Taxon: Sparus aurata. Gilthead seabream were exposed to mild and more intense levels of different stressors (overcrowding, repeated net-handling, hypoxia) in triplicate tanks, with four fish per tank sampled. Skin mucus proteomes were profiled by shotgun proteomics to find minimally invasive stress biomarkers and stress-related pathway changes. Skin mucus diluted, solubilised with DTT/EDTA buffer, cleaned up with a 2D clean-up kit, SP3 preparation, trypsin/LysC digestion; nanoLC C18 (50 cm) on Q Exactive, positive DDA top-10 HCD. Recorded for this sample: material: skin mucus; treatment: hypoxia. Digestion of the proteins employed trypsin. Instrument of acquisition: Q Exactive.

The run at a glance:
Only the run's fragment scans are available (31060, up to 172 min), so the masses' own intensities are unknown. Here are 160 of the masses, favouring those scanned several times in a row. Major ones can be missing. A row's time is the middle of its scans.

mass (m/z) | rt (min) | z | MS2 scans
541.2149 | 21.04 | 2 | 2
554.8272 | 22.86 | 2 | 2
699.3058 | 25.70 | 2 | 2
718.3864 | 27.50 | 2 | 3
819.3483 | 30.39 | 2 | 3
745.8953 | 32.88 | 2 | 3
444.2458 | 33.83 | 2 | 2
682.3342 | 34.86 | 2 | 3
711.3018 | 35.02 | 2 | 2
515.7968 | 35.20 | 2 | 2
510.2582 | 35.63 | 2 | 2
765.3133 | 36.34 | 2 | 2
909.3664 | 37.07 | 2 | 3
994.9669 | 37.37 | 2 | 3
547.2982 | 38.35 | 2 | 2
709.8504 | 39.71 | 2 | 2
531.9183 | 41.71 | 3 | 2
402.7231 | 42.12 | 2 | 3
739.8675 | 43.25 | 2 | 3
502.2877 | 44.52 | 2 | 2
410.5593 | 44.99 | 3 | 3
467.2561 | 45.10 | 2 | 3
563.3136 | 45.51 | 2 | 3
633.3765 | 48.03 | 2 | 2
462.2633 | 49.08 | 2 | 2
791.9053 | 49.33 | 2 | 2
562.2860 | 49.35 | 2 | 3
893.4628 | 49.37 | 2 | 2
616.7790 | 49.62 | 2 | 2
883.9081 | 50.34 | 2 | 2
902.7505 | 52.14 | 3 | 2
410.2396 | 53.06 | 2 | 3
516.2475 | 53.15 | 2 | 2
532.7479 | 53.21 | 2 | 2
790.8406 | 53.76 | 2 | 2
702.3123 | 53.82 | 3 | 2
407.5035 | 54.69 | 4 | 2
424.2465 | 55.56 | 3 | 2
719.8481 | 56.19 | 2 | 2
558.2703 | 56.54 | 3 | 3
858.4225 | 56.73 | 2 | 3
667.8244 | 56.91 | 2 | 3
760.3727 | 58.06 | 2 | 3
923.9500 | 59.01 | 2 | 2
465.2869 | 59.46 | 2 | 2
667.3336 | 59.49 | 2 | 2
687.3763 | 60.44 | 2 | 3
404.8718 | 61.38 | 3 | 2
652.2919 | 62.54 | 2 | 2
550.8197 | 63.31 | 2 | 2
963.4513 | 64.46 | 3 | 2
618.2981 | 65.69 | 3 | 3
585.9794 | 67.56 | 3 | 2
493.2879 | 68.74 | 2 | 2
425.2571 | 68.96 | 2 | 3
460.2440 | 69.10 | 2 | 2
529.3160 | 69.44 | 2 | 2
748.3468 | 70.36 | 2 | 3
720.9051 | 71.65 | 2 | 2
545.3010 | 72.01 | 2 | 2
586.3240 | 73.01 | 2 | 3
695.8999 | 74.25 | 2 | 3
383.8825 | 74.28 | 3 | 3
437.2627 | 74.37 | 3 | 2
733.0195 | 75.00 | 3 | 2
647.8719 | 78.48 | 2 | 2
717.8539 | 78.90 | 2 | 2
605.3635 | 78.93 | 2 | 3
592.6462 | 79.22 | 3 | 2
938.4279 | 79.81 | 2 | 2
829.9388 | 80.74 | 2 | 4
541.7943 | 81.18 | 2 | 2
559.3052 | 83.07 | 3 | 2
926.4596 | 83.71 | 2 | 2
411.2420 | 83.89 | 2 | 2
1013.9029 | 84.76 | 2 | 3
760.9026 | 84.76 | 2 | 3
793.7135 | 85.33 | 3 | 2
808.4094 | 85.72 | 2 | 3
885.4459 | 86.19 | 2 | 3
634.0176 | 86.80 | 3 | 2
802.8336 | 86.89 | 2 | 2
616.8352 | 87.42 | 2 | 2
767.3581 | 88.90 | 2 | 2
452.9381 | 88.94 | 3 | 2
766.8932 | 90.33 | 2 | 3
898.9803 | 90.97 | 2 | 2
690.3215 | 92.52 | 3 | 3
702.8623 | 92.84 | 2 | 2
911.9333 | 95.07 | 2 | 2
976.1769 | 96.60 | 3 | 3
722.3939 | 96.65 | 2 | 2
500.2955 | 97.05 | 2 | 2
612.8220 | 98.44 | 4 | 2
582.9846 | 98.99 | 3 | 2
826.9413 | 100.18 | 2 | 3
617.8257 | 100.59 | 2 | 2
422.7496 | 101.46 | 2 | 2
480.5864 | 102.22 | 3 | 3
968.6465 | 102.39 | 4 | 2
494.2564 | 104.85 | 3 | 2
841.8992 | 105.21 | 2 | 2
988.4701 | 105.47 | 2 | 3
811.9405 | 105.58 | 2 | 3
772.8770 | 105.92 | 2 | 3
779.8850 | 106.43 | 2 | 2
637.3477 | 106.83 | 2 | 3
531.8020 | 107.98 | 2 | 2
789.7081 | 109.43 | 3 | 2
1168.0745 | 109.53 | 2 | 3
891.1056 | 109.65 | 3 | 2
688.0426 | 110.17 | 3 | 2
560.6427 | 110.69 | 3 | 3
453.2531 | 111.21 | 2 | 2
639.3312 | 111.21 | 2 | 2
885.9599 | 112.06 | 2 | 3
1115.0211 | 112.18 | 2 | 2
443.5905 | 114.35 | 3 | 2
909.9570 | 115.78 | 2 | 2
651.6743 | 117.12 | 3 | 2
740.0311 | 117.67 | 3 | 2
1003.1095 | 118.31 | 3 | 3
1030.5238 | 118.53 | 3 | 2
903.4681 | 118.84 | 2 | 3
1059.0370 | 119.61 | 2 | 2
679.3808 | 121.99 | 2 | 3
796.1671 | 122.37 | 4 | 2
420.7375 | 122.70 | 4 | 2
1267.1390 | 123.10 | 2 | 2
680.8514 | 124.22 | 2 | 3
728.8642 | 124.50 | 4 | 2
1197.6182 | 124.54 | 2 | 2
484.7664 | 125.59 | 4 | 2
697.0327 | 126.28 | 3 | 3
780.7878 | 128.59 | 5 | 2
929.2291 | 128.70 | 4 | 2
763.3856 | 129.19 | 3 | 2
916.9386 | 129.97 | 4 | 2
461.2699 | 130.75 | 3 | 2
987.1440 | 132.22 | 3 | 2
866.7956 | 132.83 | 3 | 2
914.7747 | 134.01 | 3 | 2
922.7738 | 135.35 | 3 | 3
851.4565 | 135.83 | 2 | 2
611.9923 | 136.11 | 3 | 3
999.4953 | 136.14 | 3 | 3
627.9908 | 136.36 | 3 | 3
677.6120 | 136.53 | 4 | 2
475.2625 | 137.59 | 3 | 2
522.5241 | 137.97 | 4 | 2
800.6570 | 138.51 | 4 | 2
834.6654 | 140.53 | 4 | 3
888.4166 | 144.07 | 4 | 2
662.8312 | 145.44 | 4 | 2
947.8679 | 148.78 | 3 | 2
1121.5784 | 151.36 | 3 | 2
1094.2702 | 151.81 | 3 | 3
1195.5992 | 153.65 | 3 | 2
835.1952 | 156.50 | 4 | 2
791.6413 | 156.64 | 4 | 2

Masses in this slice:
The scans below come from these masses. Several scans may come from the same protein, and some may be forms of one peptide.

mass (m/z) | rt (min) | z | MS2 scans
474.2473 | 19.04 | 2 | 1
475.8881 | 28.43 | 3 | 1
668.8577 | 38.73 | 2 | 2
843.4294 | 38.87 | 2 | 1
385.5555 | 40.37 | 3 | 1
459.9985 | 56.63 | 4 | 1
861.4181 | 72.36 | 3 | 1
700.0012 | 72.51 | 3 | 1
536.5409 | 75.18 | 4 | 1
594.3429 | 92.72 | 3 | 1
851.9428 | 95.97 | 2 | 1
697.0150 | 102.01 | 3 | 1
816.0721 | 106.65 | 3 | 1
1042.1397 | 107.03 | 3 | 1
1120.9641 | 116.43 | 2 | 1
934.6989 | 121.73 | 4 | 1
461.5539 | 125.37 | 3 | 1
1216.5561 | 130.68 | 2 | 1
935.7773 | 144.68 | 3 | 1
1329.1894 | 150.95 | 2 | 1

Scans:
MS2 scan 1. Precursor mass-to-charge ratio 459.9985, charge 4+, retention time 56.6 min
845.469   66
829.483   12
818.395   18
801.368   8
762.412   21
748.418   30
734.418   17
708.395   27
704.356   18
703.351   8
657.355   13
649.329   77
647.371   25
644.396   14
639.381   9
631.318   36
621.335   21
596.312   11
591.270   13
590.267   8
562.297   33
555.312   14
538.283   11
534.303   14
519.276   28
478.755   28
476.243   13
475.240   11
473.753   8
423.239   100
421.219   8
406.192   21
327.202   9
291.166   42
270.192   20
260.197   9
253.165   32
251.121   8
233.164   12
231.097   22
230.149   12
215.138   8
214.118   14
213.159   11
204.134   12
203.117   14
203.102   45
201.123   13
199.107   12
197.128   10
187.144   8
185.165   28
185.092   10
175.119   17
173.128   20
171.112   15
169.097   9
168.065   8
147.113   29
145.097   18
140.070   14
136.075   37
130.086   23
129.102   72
Fragment annotation: 423.24 = y8^2, 649.33 = b5, 129.10 = y1-H2O, 845.47 = y8, 203.10 = internal-TE-CO, 291.17 = y3, 136.08 = immonium Y, 631.32 = b5-H2O, 562.30 = b4, 253.17 = b2-NH3, 748.42 = y7, 147.11 = y1, 478.76 = y9-H2O^2, 519.28 = y5, 647.37 = y6, 130.09 = y1-NH3, 231.10 = internal-TE, 762.41 = b6, 621.34 = a5, 406.19 = y4, 173.13 = internal-SL-CO, 270.19 = b2, 734.42 = a6, 171.11 = internal-PT-CO, 555.31 = internal-PTKLD, 534.30 = a4, 201.12 = internal-SL, 199.11 = internal-PT, 204.13 = y2, 230.15 = internal-TK, 538.28 = y10^2, 197.13 = internal-LT-H2O, 327.20 = internal-PTK, 215.14 = internal-LT, 187.14 = internal-LT-CO
Top hit: IRYESLTEPTKLDSGK (0.99)
Source protein: Heat shock protein 90, alpha (cytosolic), class B member 1 (HSP90AB1, A0A671UEE4)

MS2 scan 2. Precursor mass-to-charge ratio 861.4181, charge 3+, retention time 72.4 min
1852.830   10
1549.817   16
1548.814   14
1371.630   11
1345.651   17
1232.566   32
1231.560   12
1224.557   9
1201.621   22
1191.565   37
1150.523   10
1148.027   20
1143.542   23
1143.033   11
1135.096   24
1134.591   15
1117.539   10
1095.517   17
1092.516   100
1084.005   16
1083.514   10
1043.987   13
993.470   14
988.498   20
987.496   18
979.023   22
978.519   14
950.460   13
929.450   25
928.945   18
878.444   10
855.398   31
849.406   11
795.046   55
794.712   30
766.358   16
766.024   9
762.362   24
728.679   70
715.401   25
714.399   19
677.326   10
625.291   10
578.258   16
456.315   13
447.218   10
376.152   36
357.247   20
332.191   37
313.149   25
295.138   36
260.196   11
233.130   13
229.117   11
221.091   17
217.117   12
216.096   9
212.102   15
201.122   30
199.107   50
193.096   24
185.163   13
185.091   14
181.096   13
Fragment annotation: 1092.52 = y20^2, 795.05 = y22^3 M+1, 332.19 = y3, 1191.57 = y22^2, 794.71 = y22^3, 201.12 = b2, 929.45 = y17^2 M+1, 762.36 = y21^3, 1143.54 = y21^2 M+1, 928.95 = y17^2, 1084.01 = y20-NH3^2, 578.26 = y5, 993.47 = y18^2, 950.46 = y9, 1043.99 = y19^2, 849.41 = y8, 1143.03 = y21^2, 677.33 = y6, 447.22 = y4, 1150.52 = y11, 1083.51 = y20-H2O^2
Top hit: SLPTPTEGVRHEQAETTAVMDGQK (0.99)
Source protein: Methylosome subunit pICln (CLNS1A, A0A671UA57)

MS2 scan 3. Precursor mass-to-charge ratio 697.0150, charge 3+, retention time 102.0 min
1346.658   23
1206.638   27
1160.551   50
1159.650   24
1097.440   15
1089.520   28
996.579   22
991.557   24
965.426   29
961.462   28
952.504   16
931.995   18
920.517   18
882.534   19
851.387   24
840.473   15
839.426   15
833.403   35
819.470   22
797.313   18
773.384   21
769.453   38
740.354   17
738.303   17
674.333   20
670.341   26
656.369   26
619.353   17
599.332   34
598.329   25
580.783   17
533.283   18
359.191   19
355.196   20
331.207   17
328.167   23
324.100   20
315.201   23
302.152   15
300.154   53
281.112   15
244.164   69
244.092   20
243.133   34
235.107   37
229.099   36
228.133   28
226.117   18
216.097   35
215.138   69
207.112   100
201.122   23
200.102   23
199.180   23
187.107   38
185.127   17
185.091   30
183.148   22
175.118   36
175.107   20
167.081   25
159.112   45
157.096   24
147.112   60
Fragment annotation: 215.14 = a2, 300.15 = b3, 1160.55 = y10, 175.12 = y1, 833.40 = y7, 243.13 = b2, 961.46 = y8, 1089.52 = y9, 228.13 = internal-AGV, 670.34 = y6, 1346.66 = y12, 773.38 = y14^2, 533.28 = y5, 580.78 = y10^2, 331.21 = y3, 302.15 = internal-GML
Top hit: LEGMLAQSVAQQYHMAGVR (0.99)
Source protein: Methylosome subunit pICln (CLNS1A, A0A671UA57)

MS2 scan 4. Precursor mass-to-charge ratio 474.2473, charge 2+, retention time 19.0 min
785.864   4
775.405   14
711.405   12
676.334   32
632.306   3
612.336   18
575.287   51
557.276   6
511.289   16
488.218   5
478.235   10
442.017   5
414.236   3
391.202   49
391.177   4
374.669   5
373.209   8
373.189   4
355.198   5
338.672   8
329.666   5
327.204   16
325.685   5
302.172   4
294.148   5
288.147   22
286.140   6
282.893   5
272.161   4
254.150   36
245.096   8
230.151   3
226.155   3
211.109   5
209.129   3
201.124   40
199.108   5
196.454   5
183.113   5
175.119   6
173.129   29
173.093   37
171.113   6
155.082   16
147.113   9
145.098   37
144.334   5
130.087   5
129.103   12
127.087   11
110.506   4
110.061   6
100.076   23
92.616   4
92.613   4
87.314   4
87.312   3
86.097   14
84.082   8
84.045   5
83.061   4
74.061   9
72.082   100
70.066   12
Fragment annotation: 72.08 = immonium V, 575.29 = y5, 391.20 = y3, 201.12 = internal-TV, 145.10 = a2, 173.09 = b2, 254.15 = b3-H2O, 676.33 = y6, 173.13 = internal-TV-CO, 288.15 = y5^2, 612.34 = y6-CH4SO, 327.20 = y3-CH4SO, 155.08 = b2-H2O, 511.29 = y5-CH4SO, 775.41 = y7, 711.41 = y7-CH4SO, 70.07 = immonium P, 129.10 = y1-H2O, 478.24 = y4, 74.06 = immonium T, 147.11 = y1, 245.10 = internal-PM[Oxidation], 84.08 = immonium K-NH3, 338.67 = y6^2, 373.21 = b4, 286.14 = internal-TPS, 557.28 = y5-H2O, 171.11 = internal-TP-CO, 130.09 = y1-NH3, 355.20 = b4-H2O, 329.67 = y6-H2O^2, 294.15 = y2, 199.11 = internal-TP, 183.11 = internal-TV-H2O, 373.19 = y3-H2O, 272.16 = b3, 302.17 = internal-TVT, 230.15 = y2-CH4SO, 414.24 = y4-CH4SO
Top hit: ATVTPSPM[Oxidation]K (0.99)
Source protein: Nuclear casein kinase and cyclin-dependent kinase substrate 1a (NUCKS1, A0A671VQ58)

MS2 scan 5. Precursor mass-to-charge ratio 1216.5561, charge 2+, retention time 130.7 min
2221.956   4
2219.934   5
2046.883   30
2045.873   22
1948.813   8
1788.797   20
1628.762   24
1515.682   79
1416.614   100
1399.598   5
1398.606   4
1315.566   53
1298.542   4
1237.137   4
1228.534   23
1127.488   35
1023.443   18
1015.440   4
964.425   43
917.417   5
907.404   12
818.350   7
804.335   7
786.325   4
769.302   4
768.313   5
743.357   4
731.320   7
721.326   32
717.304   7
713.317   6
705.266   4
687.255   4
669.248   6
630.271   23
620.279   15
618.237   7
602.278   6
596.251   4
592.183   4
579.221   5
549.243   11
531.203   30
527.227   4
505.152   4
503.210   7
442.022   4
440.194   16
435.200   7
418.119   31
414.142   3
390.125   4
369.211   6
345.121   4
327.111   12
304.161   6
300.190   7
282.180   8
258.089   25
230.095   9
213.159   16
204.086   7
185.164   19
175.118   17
Fragment annotation: 1416.61 = y12, 1515.68 = y13, 1315.57 = y11, 964.43 = y8, 1127.49 = y9, 721.33 = y6, 418.12 = internal-PC[Carbamidomethyl]C[Carbamidomethyl], 2046.88 = y17 M+1, 531.20 = internal-PC[Carbamidomethyl]C[Carbamidomethyl]I, 258.09 = internal-PC[Carbamidomethyl], 1628.76 = y14, 1228.53 = y10, 630.27 = internal-PC[Carbamidomethyl]C[Carbamidomethyl]IV, 2045.87 = y17, 1788.80 = y15, 185.16 = a2, 1023.44 = y17^2, 175.12 = y1, 213.16 = b2, 620.28 = y5, 327.11 = internal-SPC[Carbamidomethyl]-H2O, 907.40 = y7, 549.24 = y4, 230.10 = internal-PC[Carbamidomethyl]-CO, 282.18 = b3-H2O, 1948.81 = y16, 804.34 = b7, 435.20 = y3, 731.32 = internal-PC[Carbamidomethyl]C[Carbamidomethyl]IVT, 300.19 = b3, 369.21 = b4-H2O, 304.16 = y2, 2219.93 = y19, 1399.60 = y12-NH3, 917.42 = b8, 505.15 = internal-SPC[Carbamidomethyl]C[Carbamidomethyl], 345.12 = internal-SPC[Carbamidomethyl], 1298.54 = y11-NH3, 1398.61 = y12-H2O, 786.33 = b7-H2O
Top hit: LVSSPC[Carbamidomethyl]C[Carbamidomethyl]IVTSTYGWTANMER (0.99)
Source protein: Heat shock protein 90, alpha (cytosolic), class B member 1 (HSP90AB1, A0A671UEE4)

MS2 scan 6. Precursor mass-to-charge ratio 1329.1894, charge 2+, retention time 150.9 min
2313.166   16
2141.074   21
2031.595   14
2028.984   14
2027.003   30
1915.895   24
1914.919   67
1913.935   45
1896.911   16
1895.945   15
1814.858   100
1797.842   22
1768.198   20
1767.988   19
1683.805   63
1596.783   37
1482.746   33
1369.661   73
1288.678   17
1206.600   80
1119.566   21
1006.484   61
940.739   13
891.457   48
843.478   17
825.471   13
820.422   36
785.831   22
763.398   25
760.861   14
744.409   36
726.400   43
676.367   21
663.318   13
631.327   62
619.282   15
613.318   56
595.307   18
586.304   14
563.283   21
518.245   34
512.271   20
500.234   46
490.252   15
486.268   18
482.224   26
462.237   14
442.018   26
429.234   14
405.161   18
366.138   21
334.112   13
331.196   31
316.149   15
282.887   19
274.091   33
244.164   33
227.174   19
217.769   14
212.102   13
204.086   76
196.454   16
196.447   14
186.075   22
Fragment annotation: 1814.86 = y17, 1206.60 = y12, 1369.66 = y13, 1683.81 = y16, 631.33 = b6, 1006.48 = y10, 613.32 = b6-H2O, 891.46 = y9, 500.23 = b5-H2O, 1913.94 = y18, 726.40 = b7-H2O, 1596.78 = y15, 744.41 = b7, 820.42 = y8, 518.25 = b5, 244.16 = y2, 1482.75 = y14, 331.20 = y3, 2027.00 = y19, 763.40 = y7, 1797.84 = y17-NH3, 1119.57 = y11, 563.28 = y5, 676.37 = y6, 227.17 = internal-LL, 405.16 = b4, 1288.68 = b12, 843.48 = b8, 1896.91 = y18-NH3, 316.15 = internal-SDL, 490.25 = a5, 429.23 = internal-SDLL, 462.24 = y4, 825.47 = b8-H2O
Top hit: TTSDLLLVMSNLYSLDAGSLTMSPK (0.90)
Source protein: UTP--glucose-1-phosphate uridylyltransferase (UGP2, A0A671TX71)

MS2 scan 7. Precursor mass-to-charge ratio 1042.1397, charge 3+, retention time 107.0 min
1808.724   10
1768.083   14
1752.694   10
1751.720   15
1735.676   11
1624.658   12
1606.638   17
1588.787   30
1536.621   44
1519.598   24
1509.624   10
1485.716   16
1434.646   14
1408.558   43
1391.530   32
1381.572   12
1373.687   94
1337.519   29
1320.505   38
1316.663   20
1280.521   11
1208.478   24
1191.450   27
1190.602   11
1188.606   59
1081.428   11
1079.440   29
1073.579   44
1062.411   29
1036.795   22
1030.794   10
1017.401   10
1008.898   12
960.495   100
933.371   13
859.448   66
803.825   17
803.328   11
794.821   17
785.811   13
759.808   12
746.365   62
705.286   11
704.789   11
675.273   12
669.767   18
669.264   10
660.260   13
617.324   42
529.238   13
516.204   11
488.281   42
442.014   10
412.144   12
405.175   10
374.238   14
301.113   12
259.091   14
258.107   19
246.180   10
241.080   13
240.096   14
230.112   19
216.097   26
Fragment annotation: 960.50 = y8, 1373.69 = y12, 859.45 = y7, 746.37 = y6, 1188.61 = y10, 1536.62 = b12, 1073.58 = y9, 1408.56 = b11, 488.28 = y4, 617.32 = y5, 1320.51 = b10-NH3, 1391.53 = b11-NH3, 1588.79 = y14, 1337.52 = b10, 1079.44 = b8, 1062.41 = b8-NH3, 1191.45 = b9-NH3, 216.10 = internal-QS, 1519.60 = b12-NH3, 1208.48 = b9, 1316.66 = y11, 258.11 = b2, 230.11 = a2, 803.83 = b13-H2O^2 M+1, 1606.64 = b13-NH3, 1751.72 = b14, 374.24 = y3, 259.09 = internal-EE, 240.10 = b2-H2O, 933.37 = b7-NH3, 241.08 = b2-NH3, 660.26 = b10-H2O^2, 301.11 = internal-GQD, 759.81 = b12-H2O^2, 705.29 = b11^2 M+1, 516.20 = b4-H2O, 704.79 = b11^2, 803.33 = b13-H2O^2, 246.18 = y2, 669.26 = b10^2, 405.18 = b3, 1017.40 = b17-H2O^2, 1808.72 = b15
Top hit: QEFEERMEEEAQSQGQDLTLEENQVK (0.99)
Source protein: Structural maintenance of chromosomes protein (SMC1A, A0A671XB76)

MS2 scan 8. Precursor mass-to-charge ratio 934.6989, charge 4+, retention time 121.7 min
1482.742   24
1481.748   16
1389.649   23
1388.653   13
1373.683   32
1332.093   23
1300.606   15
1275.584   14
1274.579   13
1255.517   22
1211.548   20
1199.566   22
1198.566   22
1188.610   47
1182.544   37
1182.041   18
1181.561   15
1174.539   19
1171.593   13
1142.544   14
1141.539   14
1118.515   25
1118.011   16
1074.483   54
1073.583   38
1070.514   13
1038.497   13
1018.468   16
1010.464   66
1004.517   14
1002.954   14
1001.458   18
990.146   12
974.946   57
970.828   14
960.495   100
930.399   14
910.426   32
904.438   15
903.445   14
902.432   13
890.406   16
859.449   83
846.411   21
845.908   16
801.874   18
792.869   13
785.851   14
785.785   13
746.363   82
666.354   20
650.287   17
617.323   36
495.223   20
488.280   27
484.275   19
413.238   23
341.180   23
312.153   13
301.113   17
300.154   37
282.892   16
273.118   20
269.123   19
Relative to scan 7, the neutral mass is about 611.37 Da heavier. The peaks in common include that scan's y4, y5, y6, y7, y8, y9, y10 and y12. Moved by the same mass, divided by the ion's charge: scan 7's b10^2 to 974.95 (b16^2 here), b11^2 to 1010.46 (b17^2 here).
Fragment annotation: 960.50 = y8, 859.45 = y7, 746.36 = y6, 1010.46 = b17^2, 974.95 = b16^2, 1188.61 = y10, 1073.58 = y9, 300.15 = b3, 1182.54 = b20^2 M+1, 617.32 = y5, 1373.68 = y12, 910.43 = b15^2, 488.28 = y4, 1118.52 = b19^2 M+1, 413.24 = b4, 1332.09 = b23^2, 846.41 = b14^2 M+1, 273.12 = internal-SQG, 484.28 = b5, 1182.04 = b20^2, 1001.46 = b17-H2O^2, 301.11 = internal-GQD, 1118.01 = b19^2, 845.91 = b14^2, 1274.58 = b22^2
Top hit: AVELAKQEFEERMEEEAQSQGQDLTLEENQVK (0.99)
Source protein: Structural maintenance of chromosomes protein (SMC1A, A0A671XB76)

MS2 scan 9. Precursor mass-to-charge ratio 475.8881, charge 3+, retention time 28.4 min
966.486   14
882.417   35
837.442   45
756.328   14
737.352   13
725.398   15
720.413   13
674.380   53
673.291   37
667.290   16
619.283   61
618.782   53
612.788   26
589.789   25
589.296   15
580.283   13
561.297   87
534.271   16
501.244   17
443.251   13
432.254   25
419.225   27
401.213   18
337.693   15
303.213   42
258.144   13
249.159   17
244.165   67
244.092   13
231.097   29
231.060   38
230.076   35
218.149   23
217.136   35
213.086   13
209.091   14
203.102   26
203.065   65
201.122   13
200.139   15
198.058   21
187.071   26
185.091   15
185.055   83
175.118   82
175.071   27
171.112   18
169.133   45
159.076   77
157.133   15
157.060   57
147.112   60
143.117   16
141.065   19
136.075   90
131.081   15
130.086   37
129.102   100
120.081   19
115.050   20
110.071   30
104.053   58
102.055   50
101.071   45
Fragment annotation: 136.08 = immonium Y, 561.30 = y4, 175.12 = y1, 203.07 = a2, 674.38 = y5, 102.06 = immonium E, 837.44 = y6, 101.07 = immonium Q, 303.21 = y2, 231.06 = b2, 419.23 = y6^2, 432.25 = y3, 589.79 = y9-NH3^2, 534.27 = y8^2, 589.30 = y9-H2O^2, 337.69 = y5^2, 966.49 = y7
Top hit: DDQTEYIEEKR (0.99)
Source protein: Heat shock protein 90, alpha (cytosolic), class B member 1 (HSP90AB1, A0A671UEE4)

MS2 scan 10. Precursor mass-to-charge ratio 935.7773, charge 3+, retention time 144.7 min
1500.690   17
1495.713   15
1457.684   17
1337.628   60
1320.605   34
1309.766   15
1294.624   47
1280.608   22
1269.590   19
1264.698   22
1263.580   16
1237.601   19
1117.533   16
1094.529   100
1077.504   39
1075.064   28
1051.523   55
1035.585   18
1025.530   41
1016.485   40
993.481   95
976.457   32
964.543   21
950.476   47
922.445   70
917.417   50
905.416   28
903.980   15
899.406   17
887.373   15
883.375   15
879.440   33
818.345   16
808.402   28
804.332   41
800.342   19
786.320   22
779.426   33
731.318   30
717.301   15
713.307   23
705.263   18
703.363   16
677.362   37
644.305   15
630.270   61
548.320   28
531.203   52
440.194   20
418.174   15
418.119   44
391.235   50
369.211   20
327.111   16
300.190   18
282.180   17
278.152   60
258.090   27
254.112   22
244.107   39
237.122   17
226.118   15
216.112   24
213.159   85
Relative to scan 5, this peptide measures about 373.21 Da heavier. The peaks in common include scan 5's b2, b3, b7 and b8. Shifted by that mass: that scan's y1 to 548.32 (y4 here), y2 to 677.36 (y5 here), y3 to 808.40 (y6 here), y4 to 922.45 (y7 here), y5 to 993.48 (y8 here).
Fragment annotation: 1094.53 = y9, 993.48 = y8, 213.16 = b2, 922.45 = y7, 630.27 = internal-PC[Carbamidomethyl]C[Carbamidomethyl]IV, 1337.63 = y11, 278.15 = y2, 531.20 = internal-PC[Carbamidomethyl]C[Carbamidomethyl]I, 391.24 = y3, 917.42 = b8, 418.12 = internal-PC[Carbamidomethyl]C[Carbamidomethyl], 804.33 = b7, 1016.49 = b9, 1077.50 = y9-NH3, 244.11 = internal-GW, 677.36 = y5, 1320.61 = y11-NH3, 976.46 = y8-NH3, 731.32 = internal-PC[Carbamidomethyl]C[Carbamidomethyl]IVT, 905.42 = y7-NH3, 548.32 = y4, 808.40 = y6, 258.09 = internal-PC[Carbamidomethyl], 216.11 = internal-GW-CO, 1280.61 = y10, 786.32 = b7-H2O, 369.21 = b4-H2O, 300.19 = b3, 1500.69 = y12, 899.41 = b8-H2O, 282.18 = b3-H2O, 1117.53 = b10, 1263.58 = y10-NH3, 644.31 = b6, 418.17 = internal-MER[Deamidated]
Top hit: LVSSPC[Carbamidomethyl]C[Carbamidomethyl]IVTSTYGWTANMER[Deamidated]IMK (0.90)
Source protein: Heat shock protein 90, alpha (cytosolic), class B member 1 (HSP90AB1, A0A671UEE4)

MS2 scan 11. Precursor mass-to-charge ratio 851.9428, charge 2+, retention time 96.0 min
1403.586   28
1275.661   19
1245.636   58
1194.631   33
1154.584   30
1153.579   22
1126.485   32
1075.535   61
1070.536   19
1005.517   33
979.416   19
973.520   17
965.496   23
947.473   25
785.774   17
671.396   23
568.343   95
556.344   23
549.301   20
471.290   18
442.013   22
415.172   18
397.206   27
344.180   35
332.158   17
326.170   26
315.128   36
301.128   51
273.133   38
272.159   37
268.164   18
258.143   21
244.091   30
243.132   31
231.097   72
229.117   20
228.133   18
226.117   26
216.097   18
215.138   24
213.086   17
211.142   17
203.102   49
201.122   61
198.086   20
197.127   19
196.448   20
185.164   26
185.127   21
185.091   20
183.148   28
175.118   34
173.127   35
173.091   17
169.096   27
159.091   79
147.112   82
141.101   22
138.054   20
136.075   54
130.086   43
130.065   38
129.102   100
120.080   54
Fragment annotation: 129.10 = y1-H2O, 147.11 = y1, 159.09 = immonium W, 1075.54 = y10, 201.12 = b2, 1245.64 = y12, 130.09 = y1-NH3, 272.16 = b3, 173.13 = a2, 947.47 = y8, 228.13 = internal-GLG
Top hit: SLAWGLGATQQDQLSK (0.90)
Source protein: Solute carrier family 3 member 2a (LOC115589768, A0A671YZB2)

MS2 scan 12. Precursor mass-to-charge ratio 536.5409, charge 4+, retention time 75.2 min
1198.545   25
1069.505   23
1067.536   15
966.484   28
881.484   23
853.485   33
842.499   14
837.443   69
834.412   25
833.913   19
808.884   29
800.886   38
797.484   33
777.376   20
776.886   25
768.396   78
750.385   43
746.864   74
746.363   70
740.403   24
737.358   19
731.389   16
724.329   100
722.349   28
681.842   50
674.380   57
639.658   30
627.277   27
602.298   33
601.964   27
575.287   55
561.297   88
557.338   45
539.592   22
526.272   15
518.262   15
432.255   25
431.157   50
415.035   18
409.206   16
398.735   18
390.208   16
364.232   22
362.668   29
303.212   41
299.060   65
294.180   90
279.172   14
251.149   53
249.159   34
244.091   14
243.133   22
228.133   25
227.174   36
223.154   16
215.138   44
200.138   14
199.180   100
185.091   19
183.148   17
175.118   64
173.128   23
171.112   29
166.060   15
Against scan 9, the neutral mass is about 717.49 Da heavier. The peaks in common include that scan's y1, y2, y3, y4, y5, y6 and y7.
Fragment annotation: 199.18 = a2, 561.30 = y4, 837.44 = y6, 175.12 = y1, 674.38 = y5, 303.21 = y2, 227.17 = b2, 602.30 = y14^3 M+1, 639.66 = y15^3, 966.48 = y7, 601.96 = y14^3, 834.41 = y13^2 M+1, 432.26 = y3, 364.23 = internal-ILH, 777.38 = y12^2, 833.91 = y13^2, 1067.54 = y8
Top hit: IILHLKDDQTEYIEEKR (0.99)
Source protein: Heat shock protein 90, alpha (cytosolic), class B member 1 (HSP90AB1, A0A671UEE4)
Another precursor seems to contribute: IEGRPGASLPSMDFK/3 at m/z 535.61, with 243.13 = b2, 294.18 = y2, 409.21 = y3, 627.28 = y5, 724.33 = y6, 768.40 = b8, 881.48 = b9

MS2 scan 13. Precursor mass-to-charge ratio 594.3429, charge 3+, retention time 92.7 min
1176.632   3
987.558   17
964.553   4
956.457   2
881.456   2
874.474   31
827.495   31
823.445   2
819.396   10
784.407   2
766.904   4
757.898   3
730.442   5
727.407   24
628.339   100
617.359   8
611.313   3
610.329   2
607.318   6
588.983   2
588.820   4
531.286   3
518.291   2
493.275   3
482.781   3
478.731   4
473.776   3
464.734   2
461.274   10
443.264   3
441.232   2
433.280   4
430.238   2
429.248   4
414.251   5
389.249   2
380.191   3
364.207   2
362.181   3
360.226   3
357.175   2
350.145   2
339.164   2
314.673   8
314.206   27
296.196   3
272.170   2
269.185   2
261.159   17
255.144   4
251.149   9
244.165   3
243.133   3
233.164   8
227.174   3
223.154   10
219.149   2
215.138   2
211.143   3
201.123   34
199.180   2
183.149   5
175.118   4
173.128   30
Fragment annotation: 827.50 = y7, 223.15 = a2, 251.15 = b2, 617.36 = y5, 607.32 = b5, 730.44 = y6, 414.25 = y7^2, 964.55 = y8, 175.12 = y1, 362.18 = b3-H2O, 482.78 = y8^2, 380.19 = b3, 493.28 = b4, 473.78 = y8-H2O^2, 518.29 = y4, 389.25 = y3
Top hit: HLEINPLHPIVETLR (0.99)
Source protein: a variant or close relative of Heat shock protein 90, alpha (cytosolic), class B member 1 (HSP90AB1, A0A671UEE4)

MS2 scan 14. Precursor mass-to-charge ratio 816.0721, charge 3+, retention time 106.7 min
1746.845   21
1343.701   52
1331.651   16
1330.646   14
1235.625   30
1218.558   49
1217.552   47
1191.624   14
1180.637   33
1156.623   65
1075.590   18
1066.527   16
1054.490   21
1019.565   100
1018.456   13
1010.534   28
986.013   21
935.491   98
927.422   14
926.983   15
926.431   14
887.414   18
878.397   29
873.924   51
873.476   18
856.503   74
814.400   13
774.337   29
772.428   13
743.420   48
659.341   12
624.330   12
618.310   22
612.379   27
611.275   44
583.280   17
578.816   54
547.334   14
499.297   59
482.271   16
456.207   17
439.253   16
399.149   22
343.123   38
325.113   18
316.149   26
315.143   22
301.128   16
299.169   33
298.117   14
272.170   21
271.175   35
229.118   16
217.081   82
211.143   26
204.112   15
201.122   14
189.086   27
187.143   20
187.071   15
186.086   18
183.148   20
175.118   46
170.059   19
Fragment annotation: 935.49 = y18^2, 217.08 = b2, 1343.70 = y12, 175.12 = y1, 271.18 = y2-NH3, 1180.64 = y11, 1010.53 = y9, 189.09 = a2, 316.15 = b3, 986.01 = y19^2, 873.48 = y8, 926.98 = y18-NH3^2, 772.43 = y7, 659.34 = y6
Top hit: SEVC[Carbamidomethyl]TPGGTTIYGLHTLEQGGLR (0.99)
Source protein: Pyrroline-5-carboxylate reductase (PYCR3, A0A671VRI8)
Another precursor seems to contribute: DASSIHYLMLPQVR/2 at m/z 815.42, with 187.07 = b2, 499.30 = y4, 611.28 = b6, 612.38 = y5, 743.42 = y6, 774.34 = b7, 856.50 = y7, 1018.46 = b9, 1019.57 = y8, 1156.62 = y9

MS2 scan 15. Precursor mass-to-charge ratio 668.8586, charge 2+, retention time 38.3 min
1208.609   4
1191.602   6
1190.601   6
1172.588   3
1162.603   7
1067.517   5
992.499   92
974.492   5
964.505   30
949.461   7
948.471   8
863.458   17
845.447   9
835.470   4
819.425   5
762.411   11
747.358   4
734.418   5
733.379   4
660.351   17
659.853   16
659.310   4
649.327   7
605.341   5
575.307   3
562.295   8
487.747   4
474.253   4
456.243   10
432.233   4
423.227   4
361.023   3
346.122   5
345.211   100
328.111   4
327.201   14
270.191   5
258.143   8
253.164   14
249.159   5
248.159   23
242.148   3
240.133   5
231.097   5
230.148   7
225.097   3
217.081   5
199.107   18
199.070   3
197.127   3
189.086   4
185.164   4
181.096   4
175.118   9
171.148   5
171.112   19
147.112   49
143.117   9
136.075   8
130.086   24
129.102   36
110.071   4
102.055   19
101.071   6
Against scan 1, the neutral mass is about 500.26 Da lighter. The peaks in common include scan 1's b2, b4, b5, b6 and y1. Moved by the same mass: that scan's y7 to 248.16 (y2 here), y8 to 345.21 (y3 here).
Fragment annotation: 345.21 = y3, 992.50 = b8, 147.11 = y1, 129.10 = y1-H2O, 964.51 = a8, 130.09 = y1-NH3, 248.16 = y2, 102.06 = immonium E, 171.11 = internal-PT-CO, 199.11 = internal-PT, 863.46 = b7, 660.35 = precursor-H2O^2 M+1, 659.85 = precursor-H2O^2, 253.16 = b2-NH3, 327.20 = y3-H2O, 762.41 = b6, 456.24 = y4-H2O, 845.45 = b7-H2O, 562.30 = b4, 136.08 = immonium Y, 230.15 = y2-H2O, 1162.60 = a10, 649.33 = b5, 1191.60 = b10 M+1, 1190.60 = b10, 1067.52 = y9, 270.19 = b2, 734.42 = a6, 231.10 = internal-TE, 974.49 = b8-H2O, 217.08 = internal-ES, 423.23 = b7-H2O^2, 487.75 = b8-H2O^2, 189.09 = internal-ES-CO, 474.25 = y4, 181.10 = internal-PT-H2O, 432.23 = b7^2, 1172.59 = b10-H2O, 199.07 = internal-ES-H2O
Top hit: IRYESLTEPTK (0.99)
Source protein: Heat shock protein 90, alpha (cytosolic), class B member 1 (HSP90AB1, A0A671UEE4)

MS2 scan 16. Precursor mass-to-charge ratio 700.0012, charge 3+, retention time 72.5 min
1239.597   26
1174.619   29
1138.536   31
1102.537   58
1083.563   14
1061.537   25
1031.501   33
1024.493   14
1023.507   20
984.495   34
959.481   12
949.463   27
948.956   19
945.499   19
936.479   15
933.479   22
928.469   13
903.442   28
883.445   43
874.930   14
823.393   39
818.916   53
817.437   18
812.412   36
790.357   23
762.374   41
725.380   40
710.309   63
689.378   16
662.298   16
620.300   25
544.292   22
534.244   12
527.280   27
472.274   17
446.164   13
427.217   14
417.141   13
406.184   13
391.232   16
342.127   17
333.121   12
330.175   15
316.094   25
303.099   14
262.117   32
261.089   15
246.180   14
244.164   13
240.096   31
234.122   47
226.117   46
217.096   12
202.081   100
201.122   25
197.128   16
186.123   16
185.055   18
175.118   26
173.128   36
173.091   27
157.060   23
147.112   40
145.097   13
Fragment annotation: 202.08 = b2, 1102.54 = y9, 818.92 = y14^2, 883.45 = y15^2, 762.37 = y13^2, 1031.50 = y8, 903.44 = y7, 949.46 = y16^2 M+1, 1239.60 = y10, 175.12 = y1, 316.09 = b3-NH3, 620.30 = y10^2, 790.36 = y6, 948.96 = y16^2, 185.06 = b2-NH3, 662.30 = y5, 874.93 = y15-NH3^2, 406.18 = y3, 333.12 = b3, 534.24 = y4
Top hit: SNMELGNLHAQLQQQAC[Carbamidomethyl]R (0.99)
Source protein: Huntingtin interacting protein 1 related (HIP1R, A0A671UNL4)

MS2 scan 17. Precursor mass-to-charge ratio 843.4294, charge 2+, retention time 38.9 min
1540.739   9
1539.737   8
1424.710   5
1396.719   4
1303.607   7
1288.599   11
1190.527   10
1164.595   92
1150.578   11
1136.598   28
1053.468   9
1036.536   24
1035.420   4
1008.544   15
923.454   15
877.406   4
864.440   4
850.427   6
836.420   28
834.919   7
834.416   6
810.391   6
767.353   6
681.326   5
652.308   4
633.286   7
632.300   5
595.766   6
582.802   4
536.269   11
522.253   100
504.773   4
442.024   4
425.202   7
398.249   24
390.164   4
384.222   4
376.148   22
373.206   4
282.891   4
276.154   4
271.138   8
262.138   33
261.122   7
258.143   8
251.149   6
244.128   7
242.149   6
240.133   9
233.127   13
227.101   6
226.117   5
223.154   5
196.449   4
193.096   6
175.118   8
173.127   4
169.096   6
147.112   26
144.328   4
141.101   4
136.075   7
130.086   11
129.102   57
Fragment annotation: 522.25 = y4, 1164.60 = b10, 129.10 = y1-H2O, 262.14 = y2, 836.42 = b7, 1136.60 = a10, 147.11 = y1, 398.25 = b3, 1036.54 = b9, 376.15 = internal-PYD, 923.45 = b8, 1008.54 = a9, 233.13 = internal-PY-CO, 130.09 = y1-NH3, 1288.60 = y11, 1540.74 = b13 M+1, 1539.74 = b13, 834.92 = precursor-NH3^2, 633.29 = y5-NH3, 136.08 = immonium Y, 425.20 = y3, 261.12 = internal-PY, 244.13 = y2-H2O, 850.43 = y7, 227.10 = internal-PE, 242.15 = b2, 834.42 = precursor-H2O^2, 226.12 = internal-QP, 1424.71 = b12, 632.30 = y5-H2O, 582.80 = b10^2, 1396.72 = a12
Top hit: IQRPPEDSIQPYDK (0.99)
Source protein: UTP--glucose-1-phosphate uridylyltransferase (UGP2, A0A671TX71)

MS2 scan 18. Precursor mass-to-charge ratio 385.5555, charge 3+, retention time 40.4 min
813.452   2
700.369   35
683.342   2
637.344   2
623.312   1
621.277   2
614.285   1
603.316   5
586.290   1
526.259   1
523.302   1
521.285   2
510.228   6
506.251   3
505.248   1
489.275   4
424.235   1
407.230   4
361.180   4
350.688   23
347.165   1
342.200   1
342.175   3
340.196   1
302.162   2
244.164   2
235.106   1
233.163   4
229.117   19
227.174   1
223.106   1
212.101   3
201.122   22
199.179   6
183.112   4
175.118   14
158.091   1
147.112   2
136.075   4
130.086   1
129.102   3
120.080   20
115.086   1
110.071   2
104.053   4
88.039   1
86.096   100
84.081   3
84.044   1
Fragment annotation: 86.10 = immonium L/I, 700.37 = y6, 350.69 = y6^2, 201.12 = a2, 229.12 = b2, 175.12 = y1, 199.18 = internal-II-CO, 603.32 = y5, 407.23 = y7^2, 361.18 = y3, 489.28 = y4, 342.18 = y6-NH3^2, 84.08 = immonium K-NH3, 212.10 = internal-PN, 813.45 = y7, 683.34 = y6-NH3, 302.16 = y5^2, 521.29 = y9^2, 227.17 = internal-II, 526.26 = internal-PNKAD, 342.20 = b3, 158.09 = y1-NH3, 586.29 = y5-NH3, 340.20 = internal-PNK, 88.04 = immonium D
Top hit: IDIIPNKADR (0.99)
Source protein: Heat shock protein 90, alpha (cytosolic), class B member 1 (HSP90AB1, A0A671UEE4)

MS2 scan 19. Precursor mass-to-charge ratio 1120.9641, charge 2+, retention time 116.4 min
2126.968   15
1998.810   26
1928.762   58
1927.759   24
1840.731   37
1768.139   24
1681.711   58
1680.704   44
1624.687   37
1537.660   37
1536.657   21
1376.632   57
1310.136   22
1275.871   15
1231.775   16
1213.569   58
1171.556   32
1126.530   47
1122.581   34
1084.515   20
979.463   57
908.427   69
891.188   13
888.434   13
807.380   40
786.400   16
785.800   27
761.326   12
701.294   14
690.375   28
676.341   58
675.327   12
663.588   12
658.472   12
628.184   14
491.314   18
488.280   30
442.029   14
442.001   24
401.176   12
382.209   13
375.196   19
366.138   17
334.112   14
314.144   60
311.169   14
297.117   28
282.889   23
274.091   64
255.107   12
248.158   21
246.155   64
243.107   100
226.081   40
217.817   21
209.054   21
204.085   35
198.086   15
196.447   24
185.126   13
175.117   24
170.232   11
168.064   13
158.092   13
Fragment annotation: 243.11 = b2, 908.43 = y8, 246.16 = y2, 314.14 = b3, 1681.71 = y15 M+1, 676.34 = y6, 1213.57 = y11, 979.46 = y9, 1376.63 = y12, 1126.53 = y10, 1680.70 = y15, 807.38 = y7, 226.08 = b2-NH3, 1840.73 = y16, 1537.66 = y13 M+1, 488.28 = y4, 297.12 = b3-NH3, 1998.81 = y18, 1927.76 = y17, 175.12 = y1, 1536.66 = y13, 375.20 = y3, 158.09 = y1-NH3, 401.18 = b4
Top hit: NQASC[Carbamidomethyl]GSC[Carbamidomethyl]YSFATMGMLEAR (0.99)
Source protein: Dipeptidyl peptidase 1 (CTSC, A0A671UTY8)

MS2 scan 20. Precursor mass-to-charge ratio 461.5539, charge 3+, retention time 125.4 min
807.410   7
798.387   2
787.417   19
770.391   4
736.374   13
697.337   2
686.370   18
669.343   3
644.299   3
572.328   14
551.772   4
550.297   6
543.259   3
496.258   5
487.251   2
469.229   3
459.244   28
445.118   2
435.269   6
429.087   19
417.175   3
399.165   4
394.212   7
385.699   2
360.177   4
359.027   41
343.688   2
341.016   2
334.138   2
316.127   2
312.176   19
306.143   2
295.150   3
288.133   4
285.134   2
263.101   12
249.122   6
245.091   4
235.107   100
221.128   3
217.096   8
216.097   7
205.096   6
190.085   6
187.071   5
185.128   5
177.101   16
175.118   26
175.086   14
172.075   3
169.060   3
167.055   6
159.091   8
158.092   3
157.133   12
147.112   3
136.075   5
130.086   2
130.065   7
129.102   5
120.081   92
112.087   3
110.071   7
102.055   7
Fragment annotation: 235.11 = a2, 120.08 = immonium F, 459.24 = y3, 175.12 = y1, 787.42 = y6, 312.18 = y2, 686.37 = y5, 177.10 = internal-GF-CO, 572.33 = y4, 263.10 = b2, 110.07 = immonium H, 102.06 = immonium E, 216.10 = internal-TN, 394.21 = y6^2, 249.12 = internal-FT, 205.10 = internal-GF, 496.26 = y8^2, 187.07 = internal-EG, 551.77 = y9-H2O^2, 245.09 = b2-H2O, 288.13 = internal-GFT-H2O, 770.39 = y6-NH3, 169.06 = internal-EG-H2O, 221.13 = internal-FT-CO, 295.15 = y2-NH3, 669.34 = y5-NH3, 112.09 = immonium R-NH3, 158.09 = y1-NH3, 487.25 = y8-H2O^2, 343.69 = y5^2, 285.13 = internal-FH, 316.13 = internal-FEG-H2O, 385.70 = y6-NH3^2, 306.14 = internal-GFT, 334.14 = internal-FEG
Top hit: DFEGFTNLFHR (0.99)
Source protein: UTP--glucose-1-phosphate uridylyltransferase (UGP2, A0A671TX71)

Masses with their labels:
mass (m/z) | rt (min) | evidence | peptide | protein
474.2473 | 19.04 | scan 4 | ATVTPSPM[Oxidation]K | NUCKS1
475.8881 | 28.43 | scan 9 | DDQTEYIEEKR | HSP90AB1
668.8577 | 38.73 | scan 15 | IRYESLTEPTK | HSP90AB1
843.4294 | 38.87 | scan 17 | IQRPPEDSIQPYDK | UGP2
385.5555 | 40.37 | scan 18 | IDIIPNKADR | HSP90AB1
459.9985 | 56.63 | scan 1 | IRYESLTEPTKLDSGK | HSP90AB1
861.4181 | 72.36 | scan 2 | SLPTPTEGVRHEQAETTAVMDGQK | CLNS1A
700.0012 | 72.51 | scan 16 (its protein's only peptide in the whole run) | SNMELGNLHAQLQQQAC[Carbamidomethyl]R | HIP1R (rests on one peptide)
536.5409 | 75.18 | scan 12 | IILHLKDDQTEYIEEKR | HSP90AB1
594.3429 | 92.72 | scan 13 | HLEINPLHPIVETLR | a variant or close relative of HSP90AB1
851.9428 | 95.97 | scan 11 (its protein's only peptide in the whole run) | SLAWGLGATQQDQLSK | Solute carrier family 3 member 2a (A0A671YZB2) (rests on one peptide)
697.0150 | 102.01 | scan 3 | LEGMLAQSVAQQYHMAGVR | CLNS1A
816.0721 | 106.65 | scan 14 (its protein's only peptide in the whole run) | SEVC[Carbamidomethyl]TPGGTTIYGLHTLEQGGLR | PYCR3 (rests on one peptide)
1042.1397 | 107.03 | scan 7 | QEFEERMEEEAQSQGQDLTLEENQVK | SMC1A
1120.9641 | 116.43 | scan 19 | NQASC[Carbamidomethyl]GSC[Carbamidomethyl]YSFATMGMLEAR | CTSC
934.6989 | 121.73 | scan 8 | AVELAKQEFEERMEEEAQSQGQDLTLEENQVK | SMC1A
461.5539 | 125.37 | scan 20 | DFEGFTNLFHR | UGP2
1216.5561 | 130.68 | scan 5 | LVSSPC[Carbamidomethyl]C[Carbamidomethyl]IVTSTYGWTANMER | HSP90AB1
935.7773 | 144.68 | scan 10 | LVSSPC[Carbamidomethyl]C[Carbamidomethyl]IVTSTYGWTANMER[Deamidated]IMK | HSP90AB1
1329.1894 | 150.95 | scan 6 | TTSDLLLVMSNLYSLDAGSLTMSPK | UGP2

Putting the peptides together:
- Scans 1, 5, 9, 10, 12, 13, 15 and 18: 8 peptides of Heat shock protein 90, alpha (cytosolic), class B member 1 (HSP90AB1, A0A671UEE4) or of its close relatives.
- Scans 2 and 3: 2 peptides of Methylosome subunit pICln (CLNS1A, A0A671UA57). These scans cover residues 6-29 and 200-218 of its 249 residues.
- Scans 6, 17 and 20: 3 peptides of UTP--glucose-1-phosphate uridylyltransferase (UGP2, A0A671TX71). These scans cover residues 54-64, 78-91 and 397-421 of its 508 residues.
- Scans 7 and 8: 2 peptides of Structural maintenance of chromosomes protein (SMC1A, A0A671XB76). These scans cover residues 342-373 of its 1231 residues.